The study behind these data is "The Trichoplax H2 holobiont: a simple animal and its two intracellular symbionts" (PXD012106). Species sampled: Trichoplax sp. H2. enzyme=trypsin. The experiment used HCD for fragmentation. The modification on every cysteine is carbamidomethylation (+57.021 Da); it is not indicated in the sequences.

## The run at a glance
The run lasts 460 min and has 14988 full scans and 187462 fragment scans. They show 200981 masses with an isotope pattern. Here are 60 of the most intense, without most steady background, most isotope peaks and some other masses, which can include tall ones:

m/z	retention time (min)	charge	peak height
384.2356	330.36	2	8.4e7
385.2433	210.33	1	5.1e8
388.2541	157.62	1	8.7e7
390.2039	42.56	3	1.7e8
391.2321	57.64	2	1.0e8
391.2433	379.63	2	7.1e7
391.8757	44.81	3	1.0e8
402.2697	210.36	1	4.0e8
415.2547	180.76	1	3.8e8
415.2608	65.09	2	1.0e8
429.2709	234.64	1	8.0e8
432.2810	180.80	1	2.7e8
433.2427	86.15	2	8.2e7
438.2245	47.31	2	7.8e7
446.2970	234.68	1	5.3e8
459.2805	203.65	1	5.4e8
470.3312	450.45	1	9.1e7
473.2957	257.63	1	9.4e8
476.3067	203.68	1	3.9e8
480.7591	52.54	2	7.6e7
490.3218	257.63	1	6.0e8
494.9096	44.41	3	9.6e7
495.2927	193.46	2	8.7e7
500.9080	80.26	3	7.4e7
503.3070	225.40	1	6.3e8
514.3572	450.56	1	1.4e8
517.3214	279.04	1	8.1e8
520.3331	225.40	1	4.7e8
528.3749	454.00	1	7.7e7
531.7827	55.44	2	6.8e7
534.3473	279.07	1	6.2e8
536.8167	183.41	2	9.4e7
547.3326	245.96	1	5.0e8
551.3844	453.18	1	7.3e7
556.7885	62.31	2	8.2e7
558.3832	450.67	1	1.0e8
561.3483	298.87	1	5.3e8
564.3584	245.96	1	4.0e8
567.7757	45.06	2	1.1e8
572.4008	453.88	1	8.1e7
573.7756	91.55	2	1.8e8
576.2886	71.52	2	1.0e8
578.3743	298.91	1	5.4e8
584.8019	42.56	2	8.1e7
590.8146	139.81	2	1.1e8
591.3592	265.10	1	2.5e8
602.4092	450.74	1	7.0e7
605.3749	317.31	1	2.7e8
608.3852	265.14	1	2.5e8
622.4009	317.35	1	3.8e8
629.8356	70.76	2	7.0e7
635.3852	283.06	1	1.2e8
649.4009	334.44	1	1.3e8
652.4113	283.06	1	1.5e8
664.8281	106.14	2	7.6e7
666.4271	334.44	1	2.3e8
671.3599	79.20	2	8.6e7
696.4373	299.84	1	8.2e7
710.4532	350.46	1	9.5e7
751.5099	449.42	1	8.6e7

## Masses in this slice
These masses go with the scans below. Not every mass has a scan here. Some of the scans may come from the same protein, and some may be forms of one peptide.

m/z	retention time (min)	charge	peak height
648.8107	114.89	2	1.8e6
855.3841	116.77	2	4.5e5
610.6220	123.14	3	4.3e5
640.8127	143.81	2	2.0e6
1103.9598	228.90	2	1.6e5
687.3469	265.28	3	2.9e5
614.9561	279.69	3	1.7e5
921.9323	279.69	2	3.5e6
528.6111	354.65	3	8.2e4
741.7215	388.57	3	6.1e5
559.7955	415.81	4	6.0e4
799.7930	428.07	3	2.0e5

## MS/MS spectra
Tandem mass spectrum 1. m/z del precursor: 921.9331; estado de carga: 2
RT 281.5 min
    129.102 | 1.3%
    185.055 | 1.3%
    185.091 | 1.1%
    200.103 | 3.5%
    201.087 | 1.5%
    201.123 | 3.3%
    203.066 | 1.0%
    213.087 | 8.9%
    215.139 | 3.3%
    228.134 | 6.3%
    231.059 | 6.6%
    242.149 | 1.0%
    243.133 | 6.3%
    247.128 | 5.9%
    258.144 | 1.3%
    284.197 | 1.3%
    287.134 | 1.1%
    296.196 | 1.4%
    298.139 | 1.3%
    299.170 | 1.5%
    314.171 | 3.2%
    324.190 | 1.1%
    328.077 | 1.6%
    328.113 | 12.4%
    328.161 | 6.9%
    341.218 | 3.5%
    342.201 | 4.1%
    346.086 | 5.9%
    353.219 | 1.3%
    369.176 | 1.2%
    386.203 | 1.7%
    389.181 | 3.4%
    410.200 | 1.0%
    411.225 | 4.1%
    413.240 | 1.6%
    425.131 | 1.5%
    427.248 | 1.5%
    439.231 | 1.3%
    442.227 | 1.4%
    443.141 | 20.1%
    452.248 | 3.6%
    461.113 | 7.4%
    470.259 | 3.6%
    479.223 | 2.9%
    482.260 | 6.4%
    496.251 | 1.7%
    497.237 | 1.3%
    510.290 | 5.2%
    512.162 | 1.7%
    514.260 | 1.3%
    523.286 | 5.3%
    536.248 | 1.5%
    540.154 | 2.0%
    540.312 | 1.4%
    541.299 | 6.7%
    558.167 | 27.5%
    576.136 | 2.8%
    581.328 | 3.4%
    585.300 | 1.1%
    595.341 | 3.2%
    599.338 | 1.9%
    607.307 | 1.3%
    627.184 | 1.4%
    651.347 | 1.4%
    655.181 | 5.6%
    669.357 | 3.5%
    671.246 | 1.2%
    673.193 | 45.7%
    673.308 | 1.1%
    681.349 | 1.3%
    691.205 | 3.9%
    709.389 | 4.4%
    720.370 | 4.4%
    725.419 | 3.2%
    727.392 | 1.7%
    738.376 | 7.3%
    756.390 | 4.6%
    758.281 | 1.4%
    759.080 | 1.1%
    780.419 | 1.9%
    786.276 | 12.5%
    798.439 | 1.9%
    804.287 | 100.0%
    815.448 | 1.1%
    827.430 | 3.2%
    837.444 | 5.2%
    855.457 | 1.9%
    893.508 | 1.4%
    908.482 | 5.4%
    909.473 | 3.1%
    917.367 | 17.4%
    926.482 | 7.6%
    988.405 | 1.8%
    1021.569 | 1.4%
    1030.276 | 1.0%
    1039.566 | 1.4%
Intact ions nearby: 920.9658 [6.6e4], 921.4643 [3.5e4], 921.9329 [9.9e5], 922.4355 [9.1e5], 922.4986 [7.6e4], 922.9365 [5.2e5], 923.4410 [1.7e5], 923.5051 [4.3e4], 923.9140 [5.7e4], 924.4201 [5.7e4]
Peptide matches:
* ELVQAQSVALPDDDDDI: 0.99
From: GTP-binding nuclear protein (TRIADDRAFT_50649, B3S4L7, Trichoplax adhaerens)
Explained peaks: int PD-CO = 185.091; int QA = 200.103; int DD-CO = 203.066; int PD = 213.087; a2 = 215.139; int VQ = 228.134; int DD = 231.059; b2 = 243.133; y2 = 247.128; int SVA = 258.144; int VAL = 284.197; int AQS = 287.134; int VQA = 299.170; b3-H2O = 324.190; int PDD = 328.113; int QAQ = 328.161; int LVQ = 341.218; b3 = 342.201; int DDD = 346.086; int AQSV = 386.203; int PDDD = 443.141; b4-H2O = 452.248; int DDDD = 461.113; b4 = 470.259; b5-H2O = 523.286; b5 = 541.299; int PDDDD = 558.167; b6-H2O = 651.347; b6 = 669.357; int PDDDDD = 673.193; b7-H2O = 738.376; b7 = 756.390; y7-H2O = 786.276; y7 = 804.287; b8-H2O = 837.444; b8 = 855.457; b9-H2O = 908.482; b9-NH3 = 909.473; y8 = 917.367; b9 = 926.482; y9 = 988.405; b10-H2O = 1021.569; b10 = 1039.566

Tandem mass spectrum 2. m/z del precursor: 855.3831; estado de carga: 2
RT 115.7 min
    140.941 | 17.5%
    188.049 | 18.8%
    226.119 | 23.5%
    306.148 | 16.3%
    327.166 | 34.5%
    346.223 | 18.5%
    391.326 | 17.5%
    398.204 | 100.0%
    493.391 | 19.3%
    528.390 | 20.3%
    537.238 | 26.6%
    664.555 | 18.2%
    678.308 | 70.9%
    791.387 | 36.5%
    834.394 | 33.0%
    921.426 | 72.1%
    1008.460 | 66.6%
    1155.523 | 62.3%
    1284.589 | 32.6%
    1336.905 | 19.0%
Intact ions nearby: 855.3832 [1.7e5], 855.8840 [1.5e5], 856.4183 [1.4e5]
Peptide matches:
* ENCYLTHLNM[+15.9949]AGNR selected as M+1: 0.55
From: EF-hand domain-containing protein (TRIADDRAFT_61310, B3SAM3, Trichoplax adhaerens), if the peptide is right
Explained peaks: y6 = 678.308; y7 = 791.387

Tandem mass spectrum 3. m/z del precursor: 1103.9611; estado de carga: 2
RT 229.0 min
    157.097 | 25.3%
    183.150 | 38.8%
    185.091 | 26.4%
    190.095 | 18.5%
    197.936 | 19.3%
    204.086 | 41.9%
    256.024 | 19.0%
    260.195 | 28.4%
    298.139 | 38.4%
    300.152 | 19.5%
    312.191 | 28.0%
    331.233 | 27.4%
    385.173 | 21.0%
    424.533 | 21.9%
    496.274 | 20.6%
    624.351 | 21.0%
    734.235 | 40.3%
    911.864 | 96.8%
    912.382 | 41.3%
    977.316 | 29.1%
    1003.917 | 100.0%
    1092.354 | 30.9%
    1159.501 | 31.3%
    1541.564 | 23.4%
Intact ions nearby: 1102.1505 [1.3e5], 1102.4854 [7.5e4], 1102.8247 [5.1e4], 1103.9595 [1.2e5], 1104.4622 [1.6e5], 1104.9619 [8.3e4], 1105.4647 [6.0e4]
Peptide matches: no confident match

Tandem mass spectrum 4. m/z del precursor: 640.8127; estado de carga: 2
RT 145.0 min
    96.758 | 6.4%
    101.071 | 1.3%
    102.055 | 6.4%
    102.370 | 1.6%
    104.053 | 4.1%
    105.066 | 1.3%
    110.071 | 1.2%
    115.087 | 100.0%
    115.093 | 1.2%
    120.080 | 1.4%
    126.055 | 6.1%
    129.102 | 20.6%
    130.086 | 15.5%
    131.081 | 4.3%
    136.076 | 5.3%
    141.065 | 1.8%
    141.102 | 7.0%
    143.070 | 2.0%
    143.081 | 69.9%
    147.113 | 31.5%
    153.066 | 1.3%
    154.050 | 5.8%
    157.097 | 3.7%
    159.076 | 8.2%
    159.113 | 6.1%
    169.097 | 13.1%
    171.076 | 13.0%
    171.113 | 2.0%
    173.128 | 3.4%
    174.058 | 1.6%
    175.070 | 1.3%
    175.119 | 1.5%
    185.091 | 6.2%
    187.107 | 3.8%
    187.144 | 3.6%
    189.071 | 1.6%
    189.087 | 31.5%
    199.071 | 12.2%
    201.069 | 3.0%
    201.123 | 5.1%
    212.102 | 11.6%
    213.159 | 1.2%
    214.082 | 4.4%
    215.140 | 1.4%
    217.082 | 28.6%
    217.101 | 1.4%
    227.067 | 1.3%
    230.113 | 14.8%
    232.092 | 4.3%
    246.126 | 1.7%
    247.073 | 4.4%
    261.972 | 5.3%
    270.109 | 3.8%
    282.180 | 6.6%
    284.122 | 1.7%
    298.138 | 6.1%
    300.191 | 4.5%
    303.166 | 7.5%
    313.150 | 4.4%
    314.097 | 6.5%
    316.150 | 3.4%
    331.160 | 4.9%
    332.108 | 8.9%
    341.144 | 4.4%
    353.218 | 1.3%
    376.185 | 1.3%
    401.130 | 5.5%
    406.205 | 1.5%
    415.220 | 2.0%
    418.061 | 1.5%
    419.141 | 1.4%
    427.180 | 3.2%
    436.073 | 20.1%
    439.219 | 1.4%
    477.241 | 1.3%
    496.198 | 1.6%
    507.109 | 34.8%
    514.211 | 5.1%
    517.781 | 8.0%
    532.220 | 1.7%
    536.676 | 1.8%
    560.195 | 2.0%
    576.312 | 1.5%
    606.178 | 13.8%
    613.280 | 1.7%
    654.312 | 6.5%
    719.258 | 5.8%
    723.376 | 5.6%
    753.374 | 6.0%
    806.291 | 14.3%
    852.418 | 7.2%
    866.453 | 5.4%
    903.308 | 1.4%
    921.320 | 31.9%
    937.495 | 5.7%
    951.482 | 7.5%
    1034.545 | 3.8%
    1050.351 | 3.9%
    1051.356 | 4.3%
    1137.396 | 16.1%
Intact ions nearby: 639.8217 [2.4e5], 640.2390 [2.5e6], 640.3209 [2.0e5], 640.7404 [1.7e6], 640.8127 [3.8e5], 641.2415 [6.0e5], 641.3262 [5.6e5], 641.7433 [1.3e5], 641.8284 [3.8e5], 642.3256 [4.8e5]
Peptide matches:
* MDPALVSQYEK: 0.90
From: GTP-binding nuclear protein (TRIADDRAFT_50649, B3S4L7, Trichoplax adhaerens)
Explained peaks: imm(Q) = 101.071; imm(E) = 102.055; imm(M) = 104.053; y1-H2O = 129.102; y1-NH3 = 130.086; imm(Y) = 136.076; y1 = 147.113; b2 = 247.073; y3 = 439.219; y9^2+ = 517.781; y5 = 654.312; y6 = 753.374; y7 = 866.453; y8 = 937.495; y9 = 1034.545

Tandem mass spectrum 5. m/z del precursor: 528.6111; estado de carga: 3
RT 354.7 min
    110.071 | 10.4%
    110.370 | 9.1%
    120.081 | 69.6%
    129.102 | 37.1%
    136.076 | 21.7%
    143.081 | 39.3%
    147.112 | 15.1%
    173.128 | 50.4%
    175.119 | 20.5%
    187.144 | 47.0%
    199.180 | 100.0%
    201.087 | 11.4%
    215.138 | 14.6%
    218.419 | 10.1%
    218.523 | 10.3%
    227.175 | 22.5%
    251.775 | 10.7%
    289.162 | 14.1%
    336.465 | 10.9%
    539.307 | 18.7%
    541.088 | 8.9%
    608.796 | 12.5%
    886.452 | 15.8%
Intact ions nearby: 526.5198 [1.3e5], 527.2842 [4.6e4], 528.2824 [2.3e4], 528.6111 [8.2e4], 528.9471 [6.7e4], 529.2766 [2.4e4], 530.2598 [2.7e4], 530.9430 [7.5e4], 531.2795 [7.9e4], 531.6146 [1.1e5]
Peptide matches:
* LIAAAEEAFEHINR: 0.90
From: Vang-like protein (TRIADDRAFT_51353, B3RIS9, Trichoplax adhaerens)
Explained peaks: imm(H) = 110.071; imm(F) = 120.081; int AA = 143.081; y1 = 175.119; a2 = 199.180; int AE = 201.087; b2 = 227.175; y2 = 289.162; y4 = 539.307; y7 = 886.452

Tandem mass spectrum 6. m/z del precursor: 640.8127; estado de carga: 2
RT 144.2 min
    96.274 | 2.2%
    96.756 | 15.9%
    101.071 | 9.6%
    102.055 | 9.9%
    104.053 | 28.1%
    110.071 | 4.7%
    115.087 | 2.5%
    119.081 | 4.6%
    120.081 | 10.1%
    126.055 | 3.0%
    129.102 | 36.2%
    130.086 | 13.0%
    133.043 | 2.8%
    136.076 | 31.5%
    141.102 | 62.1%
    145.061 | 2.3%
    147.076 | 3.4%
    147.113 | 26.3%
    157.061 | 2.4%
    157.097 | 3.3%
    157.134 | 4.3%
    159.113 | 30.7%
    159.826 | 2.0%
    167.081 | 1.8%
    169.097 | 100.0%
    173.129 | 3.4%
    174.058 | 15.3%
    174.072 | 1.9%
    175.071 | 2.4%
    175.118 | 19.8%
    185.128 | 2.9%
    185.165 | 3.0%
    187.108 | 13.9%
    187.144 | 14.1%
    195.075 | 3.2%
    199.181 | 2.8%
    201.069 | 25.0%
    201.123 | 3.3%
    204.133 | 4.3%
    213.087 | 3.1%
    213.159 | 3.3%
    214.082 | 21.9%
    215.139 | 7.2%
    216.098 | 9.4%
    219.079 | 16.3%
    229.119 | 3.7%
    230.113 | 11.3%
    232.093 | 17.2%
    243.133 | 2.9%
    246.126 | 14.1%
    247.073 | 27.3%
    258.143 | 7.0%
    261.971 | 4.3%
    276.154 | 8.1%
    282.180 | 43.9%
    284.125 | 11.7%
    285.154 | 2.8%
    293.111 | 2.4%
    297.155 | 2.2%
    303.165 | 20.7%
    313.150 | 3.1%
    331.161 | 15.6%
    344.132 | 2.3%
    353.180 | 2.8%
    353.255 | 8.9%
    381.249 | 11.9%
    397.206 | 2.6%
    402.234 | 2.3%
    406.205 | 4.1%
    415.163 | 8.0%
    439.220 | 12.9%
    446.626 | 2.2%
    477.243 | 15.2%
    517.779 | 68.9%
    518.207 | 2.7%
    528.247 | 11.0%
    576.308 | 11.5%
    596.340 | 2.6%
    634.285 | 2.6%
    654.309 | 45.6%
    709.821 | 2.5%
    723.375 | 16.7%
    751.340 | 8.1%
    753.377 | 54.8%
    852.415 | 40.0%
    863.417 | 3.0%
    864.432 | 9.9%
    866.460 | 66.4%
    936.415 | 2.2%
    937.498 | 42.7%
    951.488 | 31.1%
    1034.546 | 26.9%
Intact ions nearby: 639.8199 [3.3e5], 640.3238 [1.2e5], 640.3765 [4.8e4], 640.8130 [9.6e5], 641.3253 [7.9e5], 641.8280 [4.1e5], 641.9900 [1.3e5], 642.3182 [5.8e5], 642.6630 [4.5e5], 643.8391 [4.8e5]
Same precursor as scan 4. Recurring here: that scan's y1, y3, y5, y6, y7, y8, y9 and y9^2+.
Peptide matches:
* MDPALVSQYEK: 0.99
From: GTP-binding nuclear protein (TRIADDRAFT_50649, B3S4L7, Trichoplax adhaerens)
Explained peaks: imm(Q) = 101.071; imm(E) = 102.055; imm(M) = 104.053; y1-H2O = 129.102; y1-NH3 = 130.086; imm(Y) = 136.076; y1 = 147.113; a2 = 219.079; b2 = 247.073; y2-H2O = 258.143; y2 = 276.154; int PAL = 282.180; int DPA = 284.125; b3 = 344.132; int PALV = 381.249; int DPAL = 397.206; b4 = 415.163; y3 = 439.220; y9^2+ = 517.779; b5 = 528.247; int PALVSQ = 596.340; y5 = 654.309; y6 = 753.377; y7 = 866.460; y8 = 937.498; y9 = 1034.546

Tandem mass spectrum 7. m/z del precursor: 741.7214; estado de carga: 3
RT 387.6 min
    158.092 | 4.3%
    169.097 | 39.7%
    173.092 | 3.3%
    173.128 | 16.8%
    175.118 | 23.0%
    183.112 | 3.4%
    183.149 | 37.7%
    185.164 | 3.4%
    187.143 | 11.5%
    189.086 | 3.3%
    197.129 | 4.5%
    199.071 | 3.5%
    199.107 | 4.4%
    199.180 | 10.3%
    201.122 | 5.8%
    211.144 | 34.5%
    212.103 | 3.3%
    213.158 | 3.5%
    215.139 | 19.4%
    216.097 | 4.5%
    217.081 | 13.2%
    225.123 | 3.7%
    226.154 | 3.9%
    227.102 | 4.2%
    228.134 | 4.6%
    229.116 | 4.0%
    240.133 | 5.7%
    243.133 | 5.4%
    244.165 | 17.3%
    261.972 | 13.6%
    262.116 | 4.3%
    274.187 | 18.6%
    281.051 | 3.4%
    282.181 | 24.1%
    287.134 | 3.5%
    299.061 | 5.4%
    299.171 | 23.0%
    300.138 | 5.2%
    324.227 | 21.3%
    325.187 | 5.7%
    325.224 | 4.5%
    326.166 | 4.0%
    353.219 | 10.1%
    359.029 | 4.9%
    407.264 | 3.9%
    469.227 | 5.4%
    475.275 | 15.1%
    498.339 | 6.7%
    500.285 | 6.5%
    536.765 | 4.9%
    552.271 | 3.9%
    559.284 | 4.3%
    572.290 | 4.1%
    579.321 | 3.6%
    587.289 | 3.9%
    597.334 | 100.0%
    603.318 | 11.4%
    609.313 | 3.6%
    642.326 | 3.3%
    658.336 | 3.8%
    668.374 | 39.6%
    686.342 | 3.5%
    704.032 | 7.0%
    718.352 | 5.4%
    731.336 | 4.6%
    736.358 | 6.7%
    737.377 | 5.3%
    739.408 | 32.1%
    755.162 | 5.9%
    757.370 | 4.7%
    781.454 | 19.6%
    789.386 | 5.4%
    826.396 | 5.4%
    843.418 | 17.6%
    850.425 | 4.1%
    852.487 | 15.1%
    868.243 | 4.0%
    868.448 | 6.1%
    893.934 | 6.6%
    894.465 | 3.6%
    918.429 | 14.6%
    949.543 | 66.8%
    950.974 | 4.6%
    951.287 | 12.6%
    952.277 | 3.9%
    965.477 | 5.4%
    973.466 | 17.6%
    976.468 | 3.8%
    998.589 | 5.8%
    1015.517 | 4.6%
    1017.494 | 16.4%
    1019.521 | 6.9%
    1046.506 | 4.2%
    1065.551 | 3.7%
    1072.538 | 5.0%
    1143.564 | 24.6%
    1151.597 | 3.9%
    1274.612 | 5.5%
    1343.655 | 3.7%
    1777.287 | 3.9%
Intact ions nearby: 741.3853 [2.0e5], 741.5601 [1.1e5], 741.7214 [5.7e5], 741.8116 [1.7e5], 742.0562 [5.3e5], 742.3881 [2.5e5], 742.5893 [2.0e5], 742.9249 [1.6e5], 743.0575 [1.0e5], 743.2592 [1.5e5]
Peptide matches:
* LTGDPNLDFVAMPALAPPEVR: 0.99
From: GTP-binding nuclear protein (TRIADDRAFT_50649, B3S4L7, Trichoplax adhaerens)
Explained peaks: y1-NH3 = 158.092; int PA = 169.097; y1 = 175.118; a2 = 187.143; b2-H2O = 197.129; int PE-CO = 199.107; int LD-CO = 201.122; int PN = 212.103; b2 = 215.139; int PE = 227.102; int NL = 228.134; int LD = 229.116; a3 = 244.165; y2 = 274.187; int PAL = 282.181; y5^2+ = 299.171; int AMP = 300.138; int PNL = 325.187; int PALA = 353.219; y9^2+ = 475.275; y4 = 500.285; y5-H2O = 579.321; y5 = 597.334; y6 = 668.374; y7 = 781.454; b8 = 826.396; y8 = 852.487; y9 = 949.543; b9 = 973.466; b10 = 1072.538; b11 = 1143.564; b12 = 1274.612

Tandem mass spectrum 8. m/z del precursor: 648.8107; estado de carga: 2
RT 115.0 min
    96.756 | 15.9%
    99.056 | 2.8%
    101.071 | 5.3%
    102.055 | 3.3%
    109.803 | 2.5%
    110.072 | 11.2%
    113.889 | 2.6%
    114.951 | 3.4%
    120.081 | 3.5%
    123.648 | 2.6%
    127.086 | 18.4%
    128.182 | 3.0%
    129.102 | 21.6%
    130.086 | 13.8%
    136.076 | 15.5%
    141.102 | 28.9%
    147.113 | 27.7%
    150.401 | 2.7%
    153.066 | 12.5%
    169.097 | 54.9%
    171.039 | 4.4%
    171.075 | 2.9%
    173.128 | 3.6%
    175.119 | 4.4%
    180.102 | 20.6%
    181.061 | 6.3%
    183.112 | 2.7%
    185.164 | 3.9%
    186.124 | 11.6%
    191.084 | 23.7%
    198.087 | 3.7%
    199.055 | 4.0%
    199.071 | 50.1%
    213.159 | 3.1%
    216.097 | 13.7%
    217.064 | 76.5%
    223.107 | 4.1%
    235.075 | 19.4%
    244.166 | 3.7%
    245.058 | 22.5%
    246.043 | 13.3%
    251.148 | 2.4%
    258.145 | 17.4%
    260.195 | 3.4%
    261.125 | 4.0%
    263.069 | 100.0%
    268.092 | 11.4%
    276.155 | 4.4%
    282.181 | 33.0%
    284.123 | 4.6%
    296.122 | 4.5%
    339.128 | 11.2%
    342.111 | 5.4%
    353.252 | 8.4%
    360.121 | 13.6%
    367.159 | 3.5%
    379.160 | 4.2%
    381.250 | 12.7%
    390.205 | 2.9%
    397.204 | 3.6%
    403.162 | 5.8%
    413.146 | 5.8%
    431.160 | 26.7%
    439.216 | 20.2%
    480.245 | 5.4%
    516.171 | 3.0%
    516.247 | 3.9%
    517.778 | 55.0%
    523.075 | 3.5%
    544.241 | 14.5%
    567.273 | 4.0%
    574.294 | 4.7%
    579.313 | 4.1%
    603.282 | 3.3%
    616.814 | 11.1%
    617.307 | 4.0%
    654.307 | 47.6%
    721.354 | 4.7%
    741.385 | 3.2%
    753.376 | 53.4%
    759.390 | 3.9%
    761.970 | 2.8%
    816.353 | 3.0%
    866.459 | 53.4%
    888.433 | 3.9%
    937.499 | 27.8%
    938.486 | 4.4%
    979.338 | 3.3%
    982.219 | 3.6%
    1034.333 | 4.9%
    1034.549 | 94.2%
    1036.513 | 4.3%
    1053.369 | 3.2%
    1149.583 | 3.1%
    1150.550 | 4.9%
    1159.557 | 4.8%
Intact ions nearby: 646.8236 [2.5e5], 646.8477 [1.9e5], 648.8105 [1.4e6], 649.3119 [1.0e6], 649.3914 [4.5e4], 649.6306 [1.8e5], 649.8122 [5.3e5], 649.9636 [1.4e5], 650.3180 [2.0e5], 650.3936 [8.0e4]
Compared with scan 4, the neutral mass is about 16.00 Da heavier. Recurring here: scan 4's y1, y3, y5, y6, y7, y8, y9 and y9^2+. Shifted by that mass: scan 4's b2 to 263.069.
Peptide matches:
* M[+15.9949]DPALVSQYEK: 0.99
From: GTP-binding nuclear protein (TRIADDRAFT_50649, B3S4L7, Trichoplax adhaerens)
Explained peaks: imm(Q) = 101.071; imm(E) = 102.055; y1-H2O = 129.102; y1-NH3 = 130.086; imm(Y) = 136.076; int PA-CO = 141.102; y1 = 147.113; int PA = 169.097; int LV-CO = 185.164; int SQ-H2O = 198.087; b2-CH4SO = 199.071; int LV = 213.159; int SQ = 216.097; a2 = 235.075; b2-H2O = 245.058; y2-H2O = 258.145; b2 = 263.069; y2 = 276.155; int PAL = 282.181; int DPA = 284.123; b3-CH4SO = 296.122; b3-H2O = 342.111; b3 = 360.121; b4-CH4SO = 367.159; int SQY = 379.160; int PALV = 381.250; int DPAL = 397.204; a4 = 403.162; b4-H2O = 413.146; b4 = 431.160; y3 = 439.216; b5-CH4SO = 480.245; a5 = 516.247; y9^2+ = 517.778; b5 = 544.241; y4 = 567.273; b6-CH4SO = 579.313; precursor-CH4SO^2+ = 616.814; y5 = 654.307; y6 = 753.376; y7 = 866.459; y8 = 937.499; y9 = 1034.549; y10 = 1149.583

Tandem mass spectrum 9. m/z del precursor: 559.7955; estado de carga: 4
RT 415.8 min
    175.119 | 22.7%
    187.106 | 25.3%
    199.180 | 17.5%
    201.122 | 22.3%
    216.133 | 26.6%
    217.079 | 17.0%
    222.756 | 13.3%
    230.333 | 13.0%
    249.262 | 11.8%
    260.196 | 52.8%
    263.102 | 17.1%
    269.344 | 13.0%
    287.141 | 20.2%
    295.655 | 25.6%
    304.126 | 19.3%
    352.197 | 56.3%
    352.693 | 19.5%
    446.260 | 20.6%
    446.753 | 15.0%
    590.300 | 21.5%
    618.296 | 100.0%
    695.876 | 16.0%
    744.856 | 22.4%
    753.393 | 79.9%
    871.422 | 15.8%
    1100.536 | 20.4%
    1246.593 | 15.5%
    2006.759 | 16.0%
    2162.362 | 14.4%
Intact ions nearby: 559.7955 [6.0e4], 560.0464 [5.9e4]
Peptide matches:
* SNRPYIDEIREDLEVFIK: 0.90
From: Protein kinase domain-containing protein (TRIADDRAFT_56774, B3RWJ7, Trichoplax adhaerens)
Explained peaks: y2 = 260.196; a5 = 590.300; b5 = 618.296; y11^2+ = 695.876; b12^2+ = 744.856; y12^2+ = 753.393

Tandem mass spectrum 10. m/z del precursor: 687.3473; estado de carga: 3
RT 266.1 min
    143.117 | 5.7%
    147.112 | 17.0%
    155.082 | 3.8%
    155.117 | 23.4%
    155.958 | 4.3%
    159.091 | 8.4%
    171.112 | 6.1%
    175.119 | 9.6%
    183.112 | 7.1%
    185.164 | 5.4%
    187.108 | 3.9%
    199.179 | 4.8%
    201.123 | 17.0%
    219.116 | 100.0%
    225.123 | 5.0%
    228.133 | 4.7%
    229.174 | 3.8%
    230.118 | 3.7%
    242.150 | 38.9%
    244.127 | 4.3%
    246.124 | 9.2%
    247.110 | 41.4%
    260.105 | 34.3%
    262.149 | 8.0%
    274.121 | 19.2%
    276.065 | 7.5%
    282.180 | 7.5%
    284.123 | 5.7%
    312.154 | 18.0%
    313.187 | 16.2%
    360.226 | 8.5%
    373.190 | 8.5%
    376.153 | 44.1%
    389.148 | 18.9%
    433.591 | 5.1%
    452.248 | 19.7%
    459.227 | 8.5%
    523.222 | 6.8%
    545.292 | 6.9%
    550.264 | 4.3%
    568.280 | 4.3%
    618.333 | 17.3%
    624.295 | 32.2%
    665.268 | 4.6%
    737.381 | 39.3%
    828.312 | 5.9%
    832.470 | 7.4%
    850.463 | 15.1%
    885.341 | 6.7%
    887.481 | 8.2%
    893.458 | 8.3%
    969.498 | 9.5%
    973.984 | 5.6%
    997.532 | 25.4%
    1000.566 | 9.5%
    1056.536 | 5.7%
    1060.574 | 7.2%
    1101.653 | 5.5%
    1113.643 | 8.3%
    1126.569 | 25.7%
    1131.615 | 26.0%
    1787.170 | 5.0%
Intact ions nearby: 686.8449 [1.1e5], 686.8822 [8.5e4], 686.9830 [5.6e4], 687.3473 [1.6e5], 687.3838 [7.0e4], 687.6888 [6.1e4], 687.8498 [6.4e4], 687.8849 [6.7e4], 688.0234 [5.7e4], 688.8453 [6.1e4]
Peptide matches: unidentified
Seems to contain ions of: M[+15.9949]VEFILGDTGFK [z=2] - y1 = 147.112; b2 = 247.110; b3 = 376.153; y4 = 452.248; b4 = 523.222; y6 = 624.295; y7 = 737.381; y8 = 850.463; y9 = 997.532

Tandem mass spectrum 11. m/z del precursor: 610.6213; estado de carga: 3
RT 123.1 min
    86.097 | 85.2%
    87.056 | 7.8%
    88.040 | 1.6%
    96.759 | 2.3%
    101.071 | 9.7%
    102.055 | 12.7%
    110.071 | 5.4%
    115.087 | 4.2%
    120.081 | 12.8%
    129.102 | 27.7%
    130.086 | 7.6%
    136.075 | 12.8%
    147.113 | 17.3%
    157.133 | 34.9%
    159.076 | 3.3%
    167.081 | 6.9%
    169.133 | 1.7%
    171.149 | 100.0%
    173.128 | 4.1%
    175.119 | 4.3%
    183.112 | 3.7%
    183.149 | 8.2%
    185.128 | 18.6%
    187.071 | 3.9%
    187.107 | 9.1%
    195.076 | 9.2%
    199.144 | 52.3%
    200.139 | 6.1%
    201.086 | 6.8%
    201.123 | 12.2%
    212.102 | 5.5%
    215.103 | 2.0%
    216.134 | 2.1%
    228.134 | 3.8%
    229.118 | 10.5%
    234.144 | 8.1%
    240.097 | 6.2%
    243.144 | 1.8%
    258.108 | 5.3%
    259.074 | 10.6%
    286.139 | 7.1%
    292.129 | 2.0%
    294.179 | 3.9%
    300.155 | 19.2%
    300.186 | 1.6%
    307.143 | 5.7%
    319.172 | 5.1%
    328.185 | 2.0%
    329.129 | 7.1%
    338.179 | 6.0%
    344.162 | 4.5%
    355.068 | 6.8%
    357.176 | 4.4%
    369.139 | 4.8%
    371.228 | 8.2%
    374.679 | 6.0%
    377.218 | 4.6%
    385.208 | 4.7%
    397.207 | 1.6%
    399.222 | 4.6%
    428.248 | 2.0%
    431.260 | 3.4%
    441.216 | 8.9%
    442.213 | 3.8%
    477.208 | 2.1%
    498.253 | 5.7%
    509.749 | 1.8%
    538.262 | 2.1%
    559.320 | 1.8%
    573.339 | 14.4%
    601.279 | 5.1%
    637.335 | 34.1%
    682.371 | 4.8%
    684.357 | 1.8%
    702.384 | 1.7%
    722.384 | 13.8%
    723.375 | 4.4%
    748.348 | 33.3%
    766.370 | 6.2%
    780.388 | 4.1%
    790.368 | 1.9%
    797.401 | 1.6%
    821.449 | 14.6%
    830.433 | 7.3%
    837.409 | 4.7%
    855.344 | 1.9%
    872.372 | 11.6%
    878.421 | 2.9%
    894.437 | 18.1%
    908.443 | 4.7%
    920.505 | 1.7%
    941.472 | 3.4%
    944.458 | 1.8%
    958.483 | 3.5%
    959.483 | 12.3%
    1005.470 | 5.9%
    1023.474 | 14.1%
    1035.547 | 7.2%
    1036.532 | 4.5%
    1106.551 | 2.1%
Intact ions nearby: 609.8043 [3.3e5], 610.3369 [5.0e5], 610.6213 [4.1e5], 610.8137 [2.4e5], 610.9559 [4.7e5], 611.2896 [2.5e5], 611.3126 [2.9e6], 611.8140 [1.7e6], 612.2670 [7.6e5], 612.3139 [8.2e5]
Peptide matches:
* NKVDEDGNPLPCALCK: 0.90
From: Small ribosomal subunit protein bS18m (TRIADDRAFT_58497, B3S2V7, Trichoplax adhaerens)
Explained peaks: imm(L/I) = 86.097; a1 = 87.056; imm(D) = 88.040; imm(E) = 102.055; y1-H2O = 129.102; y1-NH3 = 130.086; y1 = 147.113; b2 = 243.144; y2 = 307.143; y6^2+ = 374.679; y6 = 748.348; b8-NH3 = 855.344; b8 = 872.372; y8 = 958.483
Likely co-fragmented peptide: IADVVYQNAVK [z=2] - b2 = 185.128; b3 = 300.155; b4 = 399.222; y4 = 431.260; y5 = 559.320; y6 = 722.384; y7 = 821.449; y9 = 1035.547

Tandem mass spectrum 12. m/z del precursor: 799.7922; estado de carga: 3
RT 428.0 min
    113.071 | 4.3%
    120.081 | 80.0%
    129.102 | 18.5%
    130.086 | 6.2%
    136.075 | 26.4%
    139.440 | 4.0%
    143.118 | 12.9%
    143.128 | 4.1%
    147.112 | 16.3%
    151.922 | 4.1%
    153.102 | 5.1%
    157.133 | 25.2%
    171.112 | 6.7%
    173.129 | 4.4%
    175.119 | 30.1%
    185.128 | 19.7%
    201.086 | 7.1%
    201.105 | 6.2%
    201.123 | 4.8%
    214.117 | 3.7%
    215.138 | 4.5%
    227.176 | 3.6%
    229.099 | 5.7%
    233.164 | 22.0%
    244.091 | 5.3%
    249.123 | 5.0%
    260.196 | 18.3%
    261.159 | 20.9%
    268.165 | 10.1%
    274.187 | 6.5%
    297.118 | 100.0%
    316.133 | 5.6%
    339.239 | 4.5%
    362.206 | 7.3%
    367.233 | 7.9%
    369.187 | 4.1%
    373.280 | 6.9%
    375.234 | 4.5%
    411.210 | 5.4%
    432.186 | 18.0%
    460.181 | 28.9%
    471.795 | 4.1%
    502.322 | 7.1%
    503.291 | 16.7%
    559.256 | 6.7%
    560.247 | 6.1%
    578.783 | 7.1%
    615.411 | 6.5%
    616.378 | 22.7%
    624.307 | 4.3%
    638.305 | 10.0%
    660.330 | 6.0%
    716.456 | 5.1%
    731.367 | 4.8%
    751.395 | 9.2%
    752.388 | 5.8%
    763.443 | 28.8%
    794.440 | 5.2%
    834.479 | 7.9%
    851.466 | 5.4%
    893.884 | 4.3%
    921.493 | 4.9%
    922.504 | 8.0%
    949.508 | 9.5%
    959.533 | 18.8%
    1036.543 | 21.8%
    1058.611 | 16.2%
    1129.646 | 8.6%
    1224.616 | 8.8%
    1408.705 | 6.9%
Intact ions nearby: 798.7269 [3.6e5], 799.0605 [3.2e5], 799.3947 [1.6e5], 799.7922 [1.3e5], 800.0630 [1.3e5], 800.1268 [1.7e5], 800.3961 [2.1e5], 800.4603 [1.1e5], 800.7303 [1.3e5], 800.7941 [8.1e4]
Peptide matches:
* IFTPGIVGLAEGLAVNETLEILK: 0.99
From: EF-hand domain-containing protein (TRIADDRAFT_61310, B3SAM3, Trichoplax adhaerens)
Explained peaks: imm(F) = 120.081; y1-H2O = 129.102; y1-NH3 = 130.086; y1 = 147.112; a2 = 233.164; y2 = 260.196; b2 = 261.159; int PGI = 268.165; b3 = 362.206; int PGIV = 367.233; y3 = 373.280; y4 = 502.322; y5 = 615.411; y6 = 716.456; y8 = 959.533; y9 = 1058.611; y10 = 1129.646

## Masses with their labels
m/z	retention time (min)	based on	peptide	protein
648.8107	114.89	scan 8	M[+15.9949]DPALVSQYEK	GTP-binding nuclear protein (B3S4L7)
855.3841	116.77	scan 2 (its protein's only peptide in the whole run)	ENCYLTHLNM[+15.9949]AGNR selected as M+1 (uncertain)	EF-hand domain-containing protein (B3SAM3), if the peptide is right (rests on one peptide)
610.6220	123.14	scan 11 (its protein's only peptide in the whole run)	NKVDEDGNPLPCALCK	Small ribosomal subunit protein bS18m (B3S2V7) (rests on one peptide)
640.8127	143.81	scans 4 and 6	MDPALVSQYEK	GTP-binding nuclear protein (B3S4L7)
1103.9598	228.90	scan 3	unassigned	-
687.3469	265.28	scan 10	unassigned	-
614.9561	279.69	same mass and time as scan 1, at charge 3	ELVQAQSVALPDDDDDI	GTP-binding nuclear protein (B3S4L7)
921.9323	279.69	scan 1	ELVQAQSVALPDDDDDI	GTP-binding nuclear protein (B3S4L7)
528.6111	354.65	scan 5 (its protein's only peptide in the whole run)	LIAAAEEAFEHINR	Vang-like protein (B3RIS9) (rests on one peptide)
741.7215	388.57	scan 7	LTGDPNLDFVAMPALAPPEVR	GTP-binding nuclear protein (B3S4L7)
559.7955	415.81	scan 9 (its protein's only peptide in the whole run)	SNRPYIDEIREDLEVFIK	Protein kinase domain-containing protein (B3RWJ7) (rests on one peptide)
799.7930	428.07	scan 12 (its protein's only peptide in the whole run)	IFTPGIVGLAEGLAVNETLEILK	EF-hand domain-containing protein (B3SAM3) (rests on one peptide)

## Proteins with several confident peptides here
- Scans 1, 4, 6, 7 and 8: 3 peptides of GTP-binding nuclear protein (TRIADDRAFT_50649, B3S4L7, Trichoplax adhaerens). These scans cover residues 172-220 of its 220 residues.